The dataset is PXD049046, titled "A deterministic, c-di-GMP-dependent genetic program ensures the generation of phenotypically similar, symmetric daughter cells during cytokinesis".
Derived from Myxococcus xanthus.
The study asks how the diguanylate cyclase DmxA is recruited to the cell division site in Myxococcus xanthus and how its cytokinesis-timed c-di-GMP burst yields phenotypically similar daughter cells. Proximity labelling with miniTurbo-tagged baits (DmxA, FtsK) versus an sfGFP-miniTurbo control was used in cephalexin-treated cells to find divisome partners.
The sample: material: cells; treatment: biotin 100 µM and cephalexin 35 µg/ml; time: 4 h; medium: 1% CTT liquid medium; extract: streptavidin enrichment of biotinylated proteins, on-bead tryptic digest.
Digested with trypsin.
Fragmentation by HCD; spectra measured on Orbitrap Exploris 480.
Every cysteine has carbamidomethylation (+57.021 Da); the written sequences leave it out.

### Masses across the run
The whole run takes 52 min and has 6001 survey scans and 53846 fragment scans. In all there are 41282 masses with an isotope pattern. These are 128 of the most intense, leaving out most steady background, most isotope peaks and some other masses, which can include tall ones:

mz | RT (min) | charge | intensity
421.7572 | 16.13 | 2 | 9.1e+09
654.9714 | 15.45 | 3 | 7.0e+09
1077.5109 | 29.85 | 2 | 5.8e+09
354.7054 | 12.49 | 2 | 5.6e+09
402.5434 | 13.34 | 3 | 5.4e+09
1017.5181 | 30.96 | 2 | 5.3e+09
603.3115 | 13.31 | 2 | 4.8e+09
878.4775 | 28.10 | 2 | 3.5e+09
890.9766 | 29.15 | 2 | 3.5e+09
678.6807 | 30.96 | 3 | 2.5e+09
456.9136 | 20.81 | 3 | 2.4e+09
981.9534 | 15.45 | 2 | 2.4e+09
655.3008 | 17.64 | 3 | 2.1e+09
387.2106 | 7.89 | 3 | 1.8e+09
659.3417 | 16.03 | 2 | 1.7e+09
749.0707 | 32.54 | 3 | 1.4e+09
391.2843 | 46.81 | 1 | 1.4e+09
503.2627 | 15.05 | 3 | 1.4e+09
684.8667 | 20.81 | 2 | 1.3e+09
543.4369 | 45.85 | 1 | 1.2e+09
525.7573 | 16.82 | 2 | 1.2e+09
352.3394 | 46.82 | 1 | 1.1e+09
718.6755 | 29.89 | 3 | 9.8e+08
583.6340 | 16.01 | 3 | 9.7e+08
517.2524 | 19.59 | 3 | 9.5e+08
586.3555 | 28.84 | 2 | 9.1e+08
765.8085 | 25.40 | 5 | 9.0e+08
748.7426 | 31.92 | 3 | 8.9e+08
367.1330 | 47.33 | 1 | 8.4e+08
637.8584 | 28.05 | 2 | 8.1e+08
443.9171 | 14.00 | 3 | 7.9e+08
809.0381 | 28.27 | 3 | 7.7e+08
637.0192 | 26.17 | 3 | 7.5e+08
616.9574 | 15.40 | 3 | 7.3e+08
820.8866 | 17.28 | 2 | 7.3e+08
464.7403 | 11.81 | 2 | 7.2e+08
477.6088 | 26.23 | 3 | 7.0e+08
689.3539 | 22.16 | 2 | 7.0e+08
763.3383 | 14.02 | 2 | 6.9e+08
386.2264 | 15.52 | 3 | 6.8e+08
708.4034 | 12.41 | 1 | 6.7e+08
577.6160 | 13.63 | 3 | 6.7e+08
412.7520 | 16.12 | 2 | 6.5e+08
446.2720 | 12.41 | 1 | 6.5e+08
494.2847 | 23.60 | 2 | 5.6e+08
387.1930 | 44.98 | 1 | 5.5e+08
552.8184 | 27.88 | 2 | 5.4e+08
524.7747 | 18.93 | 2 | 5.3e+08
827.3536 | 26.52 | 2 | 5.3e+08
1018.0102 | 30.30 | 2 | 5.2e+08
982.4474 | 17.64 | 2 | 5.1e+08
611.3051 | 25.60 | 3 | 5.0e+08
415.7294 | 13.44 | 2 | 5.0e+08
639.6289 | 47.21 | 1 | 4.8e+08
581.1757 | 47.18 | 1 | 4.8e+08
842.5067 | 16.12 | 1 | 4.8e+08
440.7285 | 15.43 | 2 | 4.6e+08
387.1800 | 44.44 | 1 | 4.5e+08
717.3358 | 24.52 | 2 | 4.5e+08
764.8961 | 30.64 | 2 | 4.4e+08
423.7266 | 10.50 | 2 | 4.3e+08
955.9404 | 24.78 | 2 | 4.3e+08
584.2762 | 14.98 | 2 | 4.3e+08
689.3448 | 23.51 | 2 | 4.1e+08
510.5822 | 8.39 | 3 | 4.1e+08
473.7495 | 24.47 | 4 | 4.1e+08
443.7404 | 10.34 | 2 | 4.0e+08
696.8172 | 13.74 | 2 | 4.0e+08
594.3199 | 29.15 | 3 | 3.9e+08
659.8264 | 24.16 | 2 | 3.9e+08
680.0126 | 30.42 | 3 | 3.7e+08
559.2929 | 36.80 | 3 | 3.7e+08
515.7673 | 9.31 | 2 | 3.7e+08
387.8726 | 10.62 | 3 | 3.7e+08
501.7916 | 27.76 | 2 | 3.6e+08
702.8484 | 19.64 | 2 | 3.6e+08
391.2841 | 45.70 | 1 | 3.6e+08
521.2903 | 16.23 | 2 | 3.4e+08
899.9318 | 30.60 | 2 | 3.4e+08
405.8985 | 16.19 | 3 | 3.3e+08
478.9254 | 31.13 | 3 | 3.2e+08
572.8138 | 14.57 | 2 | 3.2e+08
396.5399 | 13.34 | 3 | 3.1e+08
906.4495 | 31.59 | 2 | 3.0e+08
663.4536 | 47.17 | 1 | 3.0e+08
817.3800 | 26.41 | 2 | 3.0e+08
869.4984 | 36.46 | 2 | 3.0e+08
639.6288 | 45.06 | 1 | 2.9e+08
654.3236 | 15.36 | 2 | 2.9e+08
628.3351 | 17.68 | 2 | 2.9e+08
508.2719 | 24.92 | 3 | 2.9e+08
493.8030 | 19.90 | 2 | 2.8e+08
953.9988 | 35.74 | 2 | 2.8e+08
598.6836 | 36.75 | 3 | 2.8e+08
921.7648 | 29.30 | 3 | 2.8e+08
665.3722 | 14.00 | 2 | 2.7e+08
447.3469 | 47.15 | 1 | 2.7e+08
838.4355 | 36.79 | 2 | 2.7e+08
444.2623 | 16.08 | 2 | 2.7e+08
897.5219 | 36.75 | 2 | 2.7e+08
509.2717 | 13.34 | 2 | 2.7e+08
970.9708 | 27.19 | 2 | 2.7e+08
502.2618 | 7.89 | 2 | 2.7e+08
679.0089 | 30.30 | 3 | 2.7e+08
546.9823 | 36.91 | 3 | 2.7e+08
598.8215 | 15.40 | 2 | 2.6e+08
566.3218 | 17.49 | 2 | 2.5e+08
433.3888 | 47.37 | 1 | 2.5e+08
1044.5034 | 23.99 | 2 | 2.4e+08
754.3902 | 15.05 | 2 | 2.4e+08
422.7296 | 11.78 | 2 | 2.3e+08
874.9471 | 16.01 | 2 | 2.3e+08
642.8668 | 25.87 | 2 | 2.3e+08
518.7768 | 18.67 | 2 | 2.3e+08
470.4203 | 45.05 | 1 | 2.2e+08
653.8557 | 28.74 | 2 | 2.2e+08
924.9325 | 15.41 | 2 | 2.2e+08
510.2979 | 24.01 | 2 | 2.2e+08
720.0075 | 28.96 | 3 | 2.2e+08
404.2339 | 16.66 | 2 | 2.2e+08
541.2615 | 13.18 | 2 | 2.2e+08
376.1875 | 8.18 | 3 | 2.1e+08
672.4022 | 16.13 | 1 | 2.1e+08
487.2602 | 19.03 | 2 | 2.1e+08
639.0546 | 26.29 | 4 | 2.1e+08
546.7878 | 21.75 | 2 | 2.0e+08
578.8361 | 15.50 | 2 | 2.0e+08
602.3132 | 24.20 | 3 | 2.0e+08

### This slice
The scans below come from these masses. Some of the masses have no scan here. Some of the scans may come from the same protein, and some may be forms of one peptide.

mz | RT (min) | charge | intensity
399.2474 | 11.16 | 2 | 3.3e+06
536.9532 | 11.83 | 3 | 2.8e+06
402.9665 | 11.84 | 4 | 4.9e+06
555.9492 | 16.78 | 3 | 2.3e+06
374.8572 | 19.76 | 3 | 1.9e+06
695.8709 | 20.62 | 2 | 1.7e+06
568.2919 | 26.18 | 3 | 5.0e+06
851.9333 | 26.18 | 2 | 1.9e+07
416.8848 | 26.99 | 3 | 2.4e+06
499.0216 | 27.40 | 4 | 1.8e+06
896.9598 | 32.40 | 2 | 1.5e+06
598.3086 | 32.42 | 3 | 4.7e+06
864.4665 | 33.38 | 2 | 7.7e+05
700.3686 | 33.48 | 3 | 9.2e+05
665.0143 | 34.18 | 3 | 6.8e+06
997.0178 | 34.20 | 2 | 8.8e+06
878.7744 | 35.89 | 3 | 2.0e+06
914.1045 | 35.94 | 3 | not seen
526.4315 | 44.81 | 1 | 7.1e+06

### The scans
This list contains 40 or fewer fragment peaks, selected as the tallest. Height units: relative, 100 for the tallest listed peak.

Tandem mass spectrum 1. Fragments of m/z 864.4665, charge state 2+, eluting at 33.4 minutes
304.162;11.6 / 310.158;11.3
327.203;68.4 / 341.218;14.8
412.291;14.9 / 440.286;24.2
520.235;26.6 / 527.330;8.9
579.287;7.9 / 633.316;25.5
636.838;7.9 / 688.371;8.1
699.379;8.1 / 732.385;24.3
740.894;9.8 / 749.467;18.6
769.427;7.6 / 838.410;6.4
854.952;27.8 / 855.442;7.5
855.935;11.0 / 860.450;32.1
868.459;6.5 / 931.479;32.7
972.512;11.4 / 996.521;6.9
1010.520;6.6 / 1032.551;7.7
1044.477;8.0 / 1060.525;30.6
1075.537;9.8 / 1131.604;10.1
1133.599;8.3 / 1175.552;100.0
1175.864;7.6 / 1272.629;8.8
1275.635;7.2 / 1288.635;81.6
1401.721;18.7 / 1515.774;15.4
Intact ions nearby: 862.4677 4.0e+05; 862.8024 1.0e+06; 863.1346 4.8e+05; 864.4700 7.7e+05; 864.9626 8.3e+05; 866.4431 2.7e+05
Candidates:
* LVNLLDEAQVISEER - 0.90
Peak assignments: y2 = 304.162, b3 = 327.203, internal NLL = 341.218, a4 = 412.291, b4 = 440.286, y4 = 520.235, y5 = 633.316, y6 = 732.385, prec-H2O^2 = 855.442, prec-NH3^2 = 855.935, y7 = 860.450, y8 = 931.479, b9 = 996.521, y9 = 1060.525, y10 = 1175.552, y11 = 1288.635, y12 = 1401.721, y13 = 1515.774

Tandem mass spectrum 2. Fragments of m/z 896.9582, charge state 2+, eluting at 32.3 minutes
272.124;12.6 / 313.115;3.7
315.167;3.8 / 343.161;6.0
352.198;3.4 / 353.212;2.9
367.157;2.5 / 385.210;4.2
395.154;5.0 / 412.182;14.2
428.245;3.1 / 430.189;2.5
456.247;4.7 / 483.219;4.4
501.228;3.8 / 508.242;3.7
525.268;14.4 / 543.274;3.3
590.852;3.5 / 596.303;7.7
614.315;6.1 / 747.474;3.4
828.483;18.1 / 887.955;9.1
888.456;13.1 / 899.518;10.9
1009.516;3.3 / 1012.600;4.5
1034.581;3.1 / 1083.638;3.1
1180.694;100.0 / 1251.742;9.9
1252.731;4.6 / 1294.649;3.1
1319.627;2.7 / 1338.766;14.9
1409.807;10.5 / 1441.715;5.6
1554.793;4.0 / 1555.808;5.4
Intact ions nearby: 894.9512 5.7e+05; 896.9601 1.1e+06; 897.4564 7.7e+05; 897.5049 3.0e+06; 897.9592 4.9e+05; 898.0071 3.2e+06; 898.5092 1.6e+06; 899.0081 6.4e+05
Candidates:
* HTIFGEVLSGYDVVEK - 0.90
Peak assignments: b3 = 352.198, prec-H2O^2 = 887.955, prec-H2O^2 M+1 = 888.456, y9 = 1009.516, y12 = 1294.649, b12 = 1319.627, y13 = 1441.715, y14 = 1554.793, y14 M+1 = 1555.808
Further peaks fit a co-eluting peptide: GDVIASAPALAPALLSEAK/2 at m/z 897.50, with b3 = 272.124, b4 = 385.210, b5 = 456.247, b6 = 543.274, b7 = 614.315, y8 = 828.483, y9 = 899.518, y10 = 1012.600, y11 = 1083.638, y12 = 1180.694, y14 = 1338.766

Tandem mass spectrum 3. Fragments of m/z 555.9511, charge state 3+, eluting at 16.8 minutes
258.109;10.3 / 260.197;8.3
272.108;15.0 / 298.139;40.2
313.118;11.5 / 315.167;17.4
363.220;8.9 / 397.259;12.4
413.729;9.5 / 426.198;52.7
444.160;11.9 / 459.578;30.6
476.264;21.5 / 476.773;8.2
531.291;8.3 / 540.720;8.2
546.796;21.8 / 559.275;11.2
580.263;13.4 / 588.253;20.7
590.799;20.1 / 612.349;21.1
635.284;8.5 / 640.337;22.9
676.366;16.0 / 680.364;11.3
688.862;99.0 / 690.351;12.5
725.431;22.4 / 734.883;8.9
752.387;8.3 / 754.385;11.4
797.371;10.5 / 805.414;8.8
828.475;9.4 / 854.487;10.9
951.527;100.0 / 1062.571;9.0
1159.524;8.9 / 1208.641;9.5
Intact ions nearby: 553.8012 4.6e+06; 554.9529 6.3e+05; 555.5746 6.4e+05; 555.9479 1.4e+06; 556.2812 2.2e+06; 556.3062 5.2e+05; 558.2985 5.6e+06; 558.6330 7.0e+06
Candidates:
* ASMPAEQPELSQHLK - 0.90
Peak assignments: internal EQ = 258.109, y2 = 260.197, b3-H2O = 272.108, internal PAE = 298.139, y6^2 = 363.220, y3 = 397.259, internal PAEQ = 426.198, y12^3 = 459.578, y8^2 = 476.264, y9-H2O^2 = 531.291, y5 = 612.349, y11^2 = 640.337, y12^2 = 688.862, y6 = 725.431, y13^2 = 754.385, y7 = 854.487, y8 = 951.527, y9-NH3 = 1062.571, y10 = 1208.641

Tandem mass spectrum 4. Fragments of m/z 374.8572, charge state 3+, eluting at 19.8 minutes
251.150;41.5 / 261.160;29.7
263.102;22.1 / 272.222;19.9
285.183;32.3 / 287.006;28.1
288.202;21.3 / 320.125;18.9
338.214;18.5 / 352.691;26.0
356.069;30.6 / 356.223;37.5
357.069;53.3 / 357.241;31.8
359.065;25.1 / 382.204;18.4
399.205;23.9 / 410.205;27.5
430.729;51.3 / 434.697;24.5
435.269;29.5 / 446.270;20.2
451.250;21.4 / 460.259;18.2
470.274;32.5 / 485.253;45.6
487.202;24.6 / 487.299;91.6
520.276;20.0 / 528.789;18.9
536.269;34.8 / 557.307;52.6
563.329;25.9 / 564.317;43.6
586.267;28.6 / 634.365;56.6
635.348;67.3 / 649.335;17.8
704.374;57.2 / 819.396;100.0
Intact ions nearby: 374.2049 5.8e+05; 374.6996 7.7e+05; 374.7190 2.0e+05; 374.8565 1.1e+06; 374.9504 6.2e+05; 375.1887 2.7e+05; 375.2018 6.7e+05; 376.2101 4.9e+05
Candidates:
* VGFDFSHVSK - 0.90
Peak assignments: internal GFD = 320.125, y6^2 = 352.691, y7^2 = 410.205, y4 = 470.274, y5 = 557.307, y6 = 704.374, y7 = 819.396

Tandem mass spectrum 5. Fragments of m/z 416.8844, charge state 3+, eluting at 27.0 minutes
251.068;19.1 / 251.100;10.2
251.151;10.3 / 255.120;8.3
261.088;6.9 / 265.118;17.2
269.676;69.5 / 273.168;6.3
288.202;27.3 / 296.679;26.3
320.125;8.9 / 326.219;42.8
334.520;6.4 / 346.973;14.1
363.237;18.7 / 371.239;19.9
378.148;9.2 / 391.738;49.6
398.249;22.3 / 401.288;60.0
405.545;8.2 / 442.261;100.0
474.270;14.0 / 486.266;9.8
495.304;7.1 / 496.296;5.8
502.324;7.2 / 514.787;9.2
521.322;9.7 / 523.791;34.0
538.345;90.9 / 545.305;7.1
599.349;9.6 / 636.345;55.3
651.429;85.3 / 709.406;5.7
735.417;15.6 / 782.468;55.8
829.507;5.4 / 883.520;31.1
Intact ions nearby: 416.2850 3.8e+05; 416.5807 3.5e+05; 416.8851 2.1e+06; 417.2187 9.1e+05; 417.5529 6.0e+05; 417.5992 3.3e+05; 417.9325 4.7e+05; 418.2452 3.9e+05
Candidates:
* DSYTMLHLLR - 0.99
Peak assignments: internal SY = 251.100, internal LH = 251.151, internal YT = 265.118, y4^2 = 269.676, y2 = 288.202, y5^2 = 326.219, y6^2 = 391.738, y3 = 401.288, y7^2 = 442.261, y8-H2O^2 = 514.787, y4-NH3 = 521.322, y8^2 = 523.791, y4 = 538.345, y5 = 651.429, y6 = 782.468, y7 = 883.520

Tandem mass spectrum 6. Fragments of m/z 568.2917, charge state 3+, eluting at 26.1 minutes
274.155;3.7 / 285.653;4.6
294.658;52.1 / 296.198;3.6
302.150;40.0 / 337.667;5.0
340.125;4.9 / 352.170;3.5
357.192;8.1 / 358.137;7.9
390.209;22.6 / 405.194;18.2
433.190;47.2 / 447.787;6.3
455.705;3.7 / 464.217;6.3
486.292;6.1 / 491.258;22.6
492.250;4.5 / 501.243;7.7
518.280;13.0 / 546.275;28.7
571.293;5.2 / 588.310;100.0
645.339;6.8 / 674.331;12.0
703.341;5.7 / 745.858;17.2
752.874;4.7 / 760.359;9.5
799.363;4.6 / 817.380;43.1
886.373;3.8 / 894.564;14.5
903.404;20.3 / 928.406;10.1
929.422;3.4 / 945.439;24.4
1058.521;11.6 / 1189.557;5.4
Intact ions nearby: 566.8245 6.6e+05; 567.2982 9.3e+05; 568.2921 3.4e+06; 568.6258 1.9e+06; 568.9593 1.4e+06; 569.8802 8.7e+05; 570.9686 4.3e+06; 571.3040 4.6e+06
Candidates:
* VIPGFMIQGGDPTGTGR - 0.99
Peak assignments: y6-H2O^2 = 285.653, y6^2 = 294.658, internal PGF = 302.150, y7^2 = 352.170, internal QGGD = 358.137, y4 = 390.209, internal PGFM = 433.190, y10-H2O^2 = 464.217, y5 = 491.258, internal PGFMI = 546.275, y6 = 588.310, b6 = 645.339, internal PGFMIQ = 674.331, y7 = 703.341, y15^2 = 745.858, y8 = 760.359, y9-H2O = 799.363, y9 = 817.380, y10-NH3 = 928.406, y10 = 945.439, y11 = 1058.521, y12 = 1189.557

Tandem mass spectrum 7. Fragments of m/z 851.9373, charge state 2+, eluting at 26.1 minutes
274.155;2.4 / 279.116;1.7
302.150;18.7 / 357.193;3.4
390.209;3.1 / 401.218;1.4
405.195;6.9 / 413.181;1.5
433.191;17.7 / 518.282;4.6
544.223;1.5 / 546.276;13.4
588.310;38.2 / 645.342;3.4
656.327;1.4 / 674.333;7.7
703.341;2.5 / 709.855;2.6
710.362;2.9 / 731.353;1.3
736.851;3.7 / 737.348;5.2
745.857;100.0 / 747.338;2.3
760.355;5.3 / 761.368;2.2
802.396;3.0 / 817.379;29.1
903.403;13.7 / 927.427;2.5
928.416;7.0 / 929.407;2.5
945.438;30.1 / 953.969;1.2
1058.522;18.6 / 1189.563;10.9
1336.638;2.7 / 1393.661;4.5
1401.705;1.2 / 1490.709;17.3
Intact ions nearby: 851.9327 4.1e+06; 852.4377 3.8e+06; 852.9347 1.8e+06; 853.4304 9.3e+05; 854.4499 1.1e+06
The same neutral mass as scan 6, at another charge and at about the same time. Shared peaks include scan 6's y6, y7, y8, y9, y10, y11, y12 and y15^2.
Candidates:
* VIPGFMIQGGDPTGTGR - 0.90
Peak assignments: internal FM = 279.116, internal PGF = 302.150, y4 = 390.209, internal PGFM = 433.191, internal PGFMI = 546.276, y6 = 588.310, b6 = 645.342, internal PGFMIQ = 674.333, y7 = 703.341, y15-H2O^2 = 736.851, y15-NH3^2 = 737.348, y15^2 = 745.857, y8 = 760.355, y16^2 = 802.396, y9 = 817.379, y10-H2O = 927.427, y10-NH3 = 928.416, y10 = 945.438, y11 = 1058.522, y12 = 1189.563, y13 = 1336.638, y14 = 1393.661, y15 = 1490.709

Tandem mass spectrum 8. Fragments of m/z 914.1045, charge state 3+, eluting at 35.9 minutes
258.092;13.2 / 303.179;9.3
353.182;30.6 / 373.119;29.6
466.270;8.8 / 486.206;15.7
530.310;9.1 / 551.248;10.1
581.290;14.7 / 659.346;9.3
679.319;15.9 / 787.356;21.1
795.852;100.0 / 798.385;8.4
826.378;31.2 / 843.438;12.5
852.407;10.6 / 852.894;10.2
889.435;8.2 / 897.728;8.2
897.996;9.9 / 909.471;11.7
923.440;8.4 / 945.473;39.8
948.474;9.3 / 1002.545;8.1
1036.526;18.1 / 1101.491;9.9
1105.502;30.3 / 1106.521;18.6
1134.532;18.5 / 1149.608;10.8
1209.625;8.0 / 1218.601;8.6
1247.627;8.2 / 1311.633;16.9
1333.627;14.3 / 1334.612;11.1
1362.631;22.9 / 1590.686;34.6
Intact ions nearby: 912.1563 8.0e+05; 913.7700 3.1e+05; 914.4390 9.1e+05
Candidates:
* FAELM(ox)AFPIIPCDLCGTQENLQR with an M+1 precursor - 0.99
Peak assignments: internal PC = 258.092, y2 = 303.179, internal PCD = 373.119, internal IPCD = 486.206, y4 = 530.310, y5 = 659.346, b6 = 679.319, y13-NH3^2 = 787.356, y13^2 = 795.852, a7 = 798.385, b7 = 826.378, y14^2 = 852.407, b8 = 923.440, y8 = 945.473, y16-H2O^2 = 948.474, b9 = 1036.526, y9 = 1105.502, b10 = 1149.608, y10 = 1218.601, y11 = 1333.627, y13 = 1590.686

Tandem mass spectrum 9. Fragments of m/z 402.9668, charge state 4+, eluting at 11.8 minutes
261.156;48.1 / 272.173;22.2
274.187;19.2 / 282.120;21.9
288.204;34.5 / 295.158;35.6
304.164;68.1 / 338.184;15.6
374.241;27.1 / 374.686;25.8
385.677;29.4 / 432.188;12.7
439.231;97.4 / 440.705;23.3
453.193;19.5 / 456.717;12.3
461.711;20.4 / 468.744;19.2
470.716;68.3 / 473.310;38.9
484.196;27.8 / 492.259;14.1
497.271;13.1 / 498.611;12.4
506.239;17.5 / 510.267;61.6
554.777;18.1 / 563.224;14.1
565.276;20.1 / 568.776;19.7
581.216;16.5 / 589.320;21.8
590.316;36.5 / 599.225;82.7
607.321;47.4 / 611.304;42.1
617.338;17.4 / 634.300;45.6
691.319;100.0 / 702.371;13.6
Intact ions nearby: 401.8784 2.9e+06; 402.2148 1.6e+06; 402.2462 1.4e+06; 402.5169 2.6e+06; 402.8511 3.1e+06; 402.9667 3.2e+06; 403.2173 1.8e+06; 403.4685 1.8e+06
Candidates:
* DGDDRPRQPVVINK - 0.90
Peak assignments: y2 = 261.156, y3 = 374.241, b8-H2O^2 = 461.711, b8^2 = 470.716, y4 = 473.310, y13^3 = 498.611, b10^2 = 568.776
Further peaks fit a co-eluting peptide: GHSMADPATYR/3 at m/z 402.52, with b3 = 282.120, y2 = 338.184, y3 = 439.231, b5 = 484.196, y4 = 510.267, b6 = 599.225, y5 = 607.321

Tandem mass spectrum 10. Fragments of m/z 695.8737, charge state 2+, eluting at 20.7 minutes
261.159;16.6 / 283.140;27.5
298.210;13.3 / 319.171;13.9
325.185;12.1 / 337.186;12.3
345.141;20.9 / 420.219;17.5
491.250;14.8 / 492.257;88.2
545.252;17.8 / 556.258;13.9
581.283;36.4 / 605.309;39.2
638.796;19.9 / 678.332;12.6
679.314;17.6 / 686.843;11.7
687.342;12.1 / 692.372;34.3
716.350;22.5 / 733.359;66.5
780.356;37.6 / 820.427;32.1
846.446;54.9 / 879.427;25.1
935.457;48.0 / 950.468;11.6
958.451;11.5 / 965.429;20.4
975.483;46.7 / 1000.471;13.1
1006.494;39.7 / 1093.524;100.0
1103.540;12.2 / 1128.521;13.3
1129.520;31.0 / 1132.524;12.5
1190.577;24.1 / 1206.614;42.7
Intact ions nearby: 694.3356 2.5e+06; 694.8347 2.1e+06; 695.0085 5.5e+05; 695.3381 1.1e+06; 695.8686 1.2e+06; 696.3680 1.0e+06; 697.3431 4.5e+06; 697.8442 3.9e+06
Candidates:
* AIISADQSLPYGR - 0.90
Peak assignments: b3 = 298.210, y4 = 492.257, y6 = 692.372, y7 = 820.427, y8 = 935.457, y9 = 1006.494, y10 = 1093.524, y11 = 1206.614
Further peaks fit a co-eluting peptide: SLSQEIQNATSGR/2 at m/z 695.85, with y3 = 319.171, y4 = 420.219, b5 = 545.252, y7 = 733.359, y8 = 846.446, y9 = 975.483, y10 = 1103.540, y11 = 1190.577

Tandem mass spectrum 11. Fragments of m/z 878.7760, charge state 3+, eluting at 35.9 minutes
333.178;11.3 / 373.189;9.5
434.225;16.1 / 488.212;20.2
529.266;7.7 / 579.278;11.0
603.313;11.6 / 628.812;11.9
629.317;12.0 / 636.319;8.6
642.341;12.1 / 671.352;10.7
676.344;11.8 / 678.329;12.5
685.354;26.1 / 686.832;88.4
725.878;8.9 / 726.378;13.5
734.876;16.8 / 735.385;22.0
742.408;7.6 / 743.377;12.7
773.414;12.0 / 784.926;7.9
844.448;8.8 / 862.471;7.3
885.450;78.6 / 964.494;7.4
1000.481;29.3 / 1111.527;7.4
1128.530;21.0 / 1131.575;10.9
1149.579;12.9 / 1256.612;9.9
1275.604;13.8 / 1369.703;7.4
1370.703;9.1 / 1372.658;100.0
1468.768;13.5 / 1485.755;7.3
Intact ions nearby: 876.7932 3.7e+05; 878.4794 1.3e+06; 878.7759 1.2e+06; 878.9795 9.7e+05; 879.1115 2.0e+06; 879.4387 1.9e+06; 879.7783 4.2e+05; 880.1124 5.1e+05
Candidates:
* TVSSFVGLATGELPFQDPK(bio)TGEK - 0.40
* something else - 0.60
Peak assignments: y3 = 333.178, internal PFQ = 373.189, y4 = 434.225, internal PFQD = 488.212, b6-H2O = 603.313, y10^2 = 686.832, y11^2 = 743.377, b8-H2O = 773.414, b9 = 862.471, y6 = 885.450, y7 = 1000.481, y8 = 1128.530, b12-H2O = 1131.575, b12 = 1149.579, y9 = 1275.604, y10 = 1372.658, y11 = 1485.755

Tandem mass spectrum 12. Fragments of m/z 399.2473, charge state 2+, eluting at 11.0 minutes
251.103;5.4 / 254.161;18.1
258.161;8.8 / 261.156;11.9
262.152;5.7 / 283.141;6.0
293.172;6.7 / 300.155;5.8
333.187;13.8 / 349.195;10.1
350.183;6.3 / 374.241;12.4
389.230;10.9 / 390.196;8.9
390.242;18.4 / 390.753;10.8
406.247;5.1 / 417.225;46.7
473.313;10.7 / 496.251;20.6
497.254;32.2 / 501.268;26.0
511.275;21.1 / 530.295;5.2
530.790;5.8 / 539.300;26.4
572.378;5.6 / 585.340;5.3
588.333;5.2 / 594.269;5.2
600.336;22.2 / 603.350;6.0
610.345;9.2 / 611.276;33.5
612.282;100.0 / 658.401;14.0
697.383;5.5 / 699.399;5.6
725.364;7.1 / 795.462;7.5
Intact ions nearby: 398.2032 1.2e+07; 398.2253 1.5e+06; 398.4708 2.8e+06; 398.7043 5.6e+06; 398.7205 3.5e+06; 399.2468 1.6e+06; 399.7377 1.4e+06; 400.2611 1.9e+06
Relative to scan 9, the neutral mass is about 811.36 Da lighter. Recurring here: scan 9's y2, y3 and y4.
Candidates:
* QPVVINK - 0.90
Peak assignments: y2 = 261.156, y3 = 374.241, prec-H2O^2 = 390.242, b4-H2O = 406.247, y4 = 473.313, y5 = 572.378
Further peaks fit a co-eluting peptide: ALDYASR/2 at m/z 398.20, with y2 = 262.152, b3 = 300.155, y3 = 333.187, y4 = 496.251, y5 = 611.276

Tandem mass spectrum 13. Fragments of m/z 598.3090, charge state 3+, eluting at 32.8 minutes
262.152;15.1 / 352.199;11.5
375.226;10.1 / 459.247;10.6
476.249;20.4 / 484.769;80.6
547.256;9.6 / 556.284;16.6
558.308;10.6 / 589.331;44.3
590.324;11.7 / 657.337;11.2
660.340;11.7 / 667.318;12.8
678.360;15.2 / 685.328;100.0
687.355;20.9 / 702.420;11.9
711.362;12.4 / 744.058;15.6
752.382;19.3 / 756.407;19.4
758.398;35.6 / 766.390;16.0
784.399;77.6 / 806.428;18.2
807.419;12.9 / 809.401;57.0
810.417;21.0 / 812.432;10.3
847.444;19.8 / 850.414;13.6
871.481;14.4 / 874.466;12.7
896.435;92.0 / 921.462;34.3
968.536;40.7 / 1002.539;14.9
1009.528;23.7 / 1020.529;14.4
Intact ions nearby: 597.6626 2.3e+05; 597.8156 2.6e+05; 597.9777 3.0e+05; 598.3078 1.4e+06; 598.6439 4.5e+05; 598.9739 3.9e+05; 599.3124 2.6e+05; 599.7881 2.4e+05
Candidates:
* HTIFGEVLSGYDVVEK - 0.99
Peak assignments: b3 = 352.199, y3 = 375.226, b5 = 556.284, a6 = 657.337, b6-H2O = 667.318, b6 = 685.328, y6 = 752.382, a7 = 756.407, b7-H2O = 766.390, b7 = 784.399, y7 = 809.401, y8 = 896.435, y9 = 1009.528

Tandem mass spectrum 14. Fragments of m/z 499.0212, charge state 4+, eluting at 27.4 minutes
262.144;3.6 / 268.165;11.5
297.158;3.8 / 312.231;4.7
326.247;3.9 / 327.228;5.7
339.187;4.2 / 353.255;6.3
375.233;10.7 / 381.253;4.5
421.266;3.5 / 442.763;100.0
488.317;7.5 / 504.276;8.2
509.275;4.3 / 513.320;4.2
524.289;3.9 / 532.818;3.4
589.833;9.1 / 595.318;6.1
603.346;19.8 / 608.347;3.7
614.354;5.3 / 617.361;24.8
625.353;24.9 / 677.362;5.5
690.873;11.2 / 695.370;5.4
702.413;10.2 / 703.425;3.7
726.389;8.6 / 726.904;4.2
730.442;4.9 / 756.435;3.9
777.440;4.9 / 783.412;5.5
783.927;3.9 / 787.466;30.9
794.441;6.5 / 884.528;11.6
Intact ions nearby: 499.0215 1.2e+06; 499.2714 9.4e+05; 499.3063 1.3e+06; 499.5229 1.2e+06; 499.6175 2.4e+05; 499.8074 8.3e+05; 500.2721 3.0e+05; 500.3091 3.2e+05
Candidates:
* QSVLNAMANVRPSHLLDK - 0.90
Peak assignments: y2 = 262.144, b3-H2O = 297.158, y4 = 488.317, b5-H2O = 524.289, y9^2 = 532.818, y10^2 = 589.833, b6-H2O = 595.318, y5-NH3 = 608.347, y11^2 = 625.353, y12^2 = 690.873, y6-NH3 = 695.370, y13^2 = 726.389, y14^2 = 783.412

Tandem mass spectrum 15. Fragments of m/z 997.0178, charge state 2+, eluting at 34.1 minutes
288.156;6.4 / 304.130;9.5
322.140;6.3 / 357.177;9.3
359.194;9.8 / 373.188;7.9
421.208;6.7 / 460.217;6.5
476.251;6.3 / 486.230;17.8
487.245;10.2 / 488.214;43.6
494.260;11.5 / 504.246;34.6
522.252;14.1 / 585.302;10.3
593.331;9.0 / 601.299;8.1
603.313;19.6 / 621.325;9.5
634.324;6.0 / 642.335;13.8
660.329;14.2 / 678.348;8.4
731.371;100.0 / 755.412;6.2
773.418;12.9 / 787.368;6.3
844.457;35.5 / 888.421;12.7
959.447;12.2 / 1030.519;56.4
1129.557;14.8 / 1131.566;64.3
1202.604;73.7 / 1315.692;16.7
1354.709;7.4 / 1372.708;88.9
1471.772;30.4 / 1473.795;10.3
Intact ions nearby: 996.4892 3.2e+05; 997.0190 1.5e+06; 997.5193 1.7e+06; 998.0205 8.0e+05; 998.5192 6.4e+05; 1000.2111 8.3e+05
Candidates:
* TVSSFVGLATGELPFQDPK - 0.99
Peak assignments: b3 = 288.156, internal SSF-H2O = 304.130, internal SSF = 322.140, b4-H2O = 357.177, y3 = 359.194, internal PFQ = 373.188, internal VSSF = 421.208, y4 = 487.245, internal PFQD = 488.214, a5 = 494.260, b5-H2O = 504.246, b5 = 522.252, a6 = 593.331, b6-H2O = 603.313, b6 = 621.325, y5 = 634.324, b7-H2O = 660.329, b7 = 678.348, y6 = 731.371, b8-H2O = 773.418, y7 = 844.457, y9 = 1030.519, y10 = 1131.566, y11 = 1202.604, y12 = 1315.692, y13-H2O = 1354.709, y13 = 1372.708, y14 = 1471.772

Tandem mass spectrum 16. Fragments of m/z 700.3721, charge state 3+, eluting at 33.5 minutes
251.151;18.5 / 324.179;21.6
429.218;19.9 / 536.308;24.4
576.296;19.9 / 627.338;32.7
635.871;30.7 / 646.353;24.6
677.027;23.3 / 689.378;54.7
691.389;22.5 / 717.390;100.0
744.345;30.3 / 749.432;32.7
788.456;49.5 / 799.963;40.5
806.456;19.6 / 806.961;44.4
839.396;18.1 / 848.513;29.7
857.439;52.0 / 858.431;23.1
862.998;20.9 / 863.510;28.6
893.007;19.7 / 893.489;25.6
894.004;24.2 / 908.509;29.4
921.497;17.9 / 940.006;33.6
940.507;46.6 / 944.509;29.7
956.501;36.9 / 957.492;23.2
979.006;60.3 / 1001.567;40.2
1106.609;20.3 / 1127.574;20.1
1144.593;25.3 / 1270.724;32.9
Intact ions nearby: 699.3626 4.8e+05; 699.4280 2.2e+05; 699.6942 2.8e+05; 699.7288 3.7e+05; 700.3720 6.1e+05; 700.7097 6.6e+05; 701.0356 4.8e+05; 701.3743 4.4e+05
Candidates:
* AAN(deam)GGETVQGLVNVVLDKEGK - 0.90
Peak assignments: y5 = 576.296, y12^2 = 635.871, y6 = 689.378, y13-NH3^2 = 691.389, y14^2 = 749.432, y7 = 788.456, y15^2 = 799.963, y17^2 = 893.007, y18^2 = 921.497, y19^2 = 979.006, y9 = 1001.567, y12 = 1270.724

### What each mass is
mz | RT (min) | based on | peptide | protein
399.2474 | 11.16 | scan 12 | QPVVINK | Peptidyl-prolyl cis-trans isomerase (A0A7Y4IIM0)
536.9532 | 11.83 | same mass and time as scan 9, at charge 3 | DGDDRPRQPVVINK | Peptidyl-prolyl cis-trans isomerase (A0A7Y4IIM0)
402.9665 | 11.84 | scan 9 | DGDDRPRQPVVINK | Peptidyl-prolyl cis-trans isomerase (A0A7Y4IIM0)
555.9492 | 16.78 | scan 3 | ASMPAEQPELSQHLK | non-specific serine/threonine protein kinase (A0AAE6G2M3)
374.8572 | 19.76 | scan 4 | VGFDFSHVSK | non-specific serine/threonine protein kinase (A0AAE6G2M3)
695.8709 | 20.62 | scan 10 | AIISADQSLPYGR | Biopolymer transporter ExbD (A0AAE6KVN9)
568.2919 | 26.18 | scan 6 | VIPGFMIQGGDPTGTGR | Peptidyl-prolyl cis-trans isomerase (A0A7Y4IIM0)
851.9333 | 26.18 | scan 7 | VIPGFMIQGGDPTGTGR | Peptidyl-prolyl cis-trans isomerase (A0A7Y4IIM0)
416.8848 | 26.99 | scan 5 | DSYTMLHLLR | ttcA
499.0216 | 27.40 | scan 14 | QSVLNAMANVRPSHLLDK | ttcA
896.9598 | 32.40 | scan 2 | HTIFGEVLSGYDVVEK | Peptidyl-prolyl cis-trans isomerase (A0A7Y4IIM0)
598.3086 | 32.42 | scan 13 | HTIFGEVLSGYDVVEK | Peptidyl-prolyl cis-trans isomerase (A0A7Y4IIM0)
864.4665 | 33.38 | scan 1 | LVNLLDEAQVISEER | non-specific serine/threonine protein kinase (A0AAE6G2M3)
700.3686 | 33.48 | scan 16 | AAN(deam)GGETVQGLVNVVLDKEGK | Biopolymer transporter ExbD (A0AAE6KVN9)
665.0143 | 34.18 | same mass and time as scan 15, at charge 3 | TVSSFVGLATGELPFQDPK | Peptidyl-prolyl cis-trans isomerase (A0A7Y4IIM0)
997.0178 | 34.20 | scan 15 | TVSSFVGLATGELPFQDPK | Peptidyl-prolyl cis-trans isomerase (A0A7Y4IIM0)
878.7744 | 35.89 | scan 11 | TVSSFVGLATGELPFQDPK(bio)TGEK (only a guess) | Peptidyl-prolyl cis-trans isomerase (A0A7Y4IIM0), if the peptide is right
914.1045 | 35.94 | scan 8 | FAELM(ox)AFPIIPCDLCGTQENLQR with an M+1 precursor | ttcA
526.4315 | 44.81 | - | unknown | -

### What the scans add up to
- Scans 1, 3 and 4: 3 peptides of non-specific serine/threonine protein kinase (BHS09_22560, A0AAE6G2M3). These scans cover residues 125-139, 183-197 and 229-238 of its 1053 residues.
- Scans 2, 6, 7, 9, 12, 13 and 15: 5 peptides of Peptidyl-prolyl cis-trans isomerase (HNV28_13045, A0A7Y4IIM0). These scans cover residues 51-69, 87-103, 155-170 and 177-190 of its 198 residues. Scan 11 may belong here too.
- Scans 5, 8 and 14: 3 peptides of tRNA-cytidine(32) 2-sulfurtransferase (ttcA, Q1CZQ8). These scans cover residues 44-53, 192-214 and 233-250 of its 284 residues.
- Scans 10 and 16: 2 peptides of Biopolymer transporter ExbD (BHS09_32570, A0AAE6KVN9). These scans cover residues 50-70 and 99-111 of its 144 residues.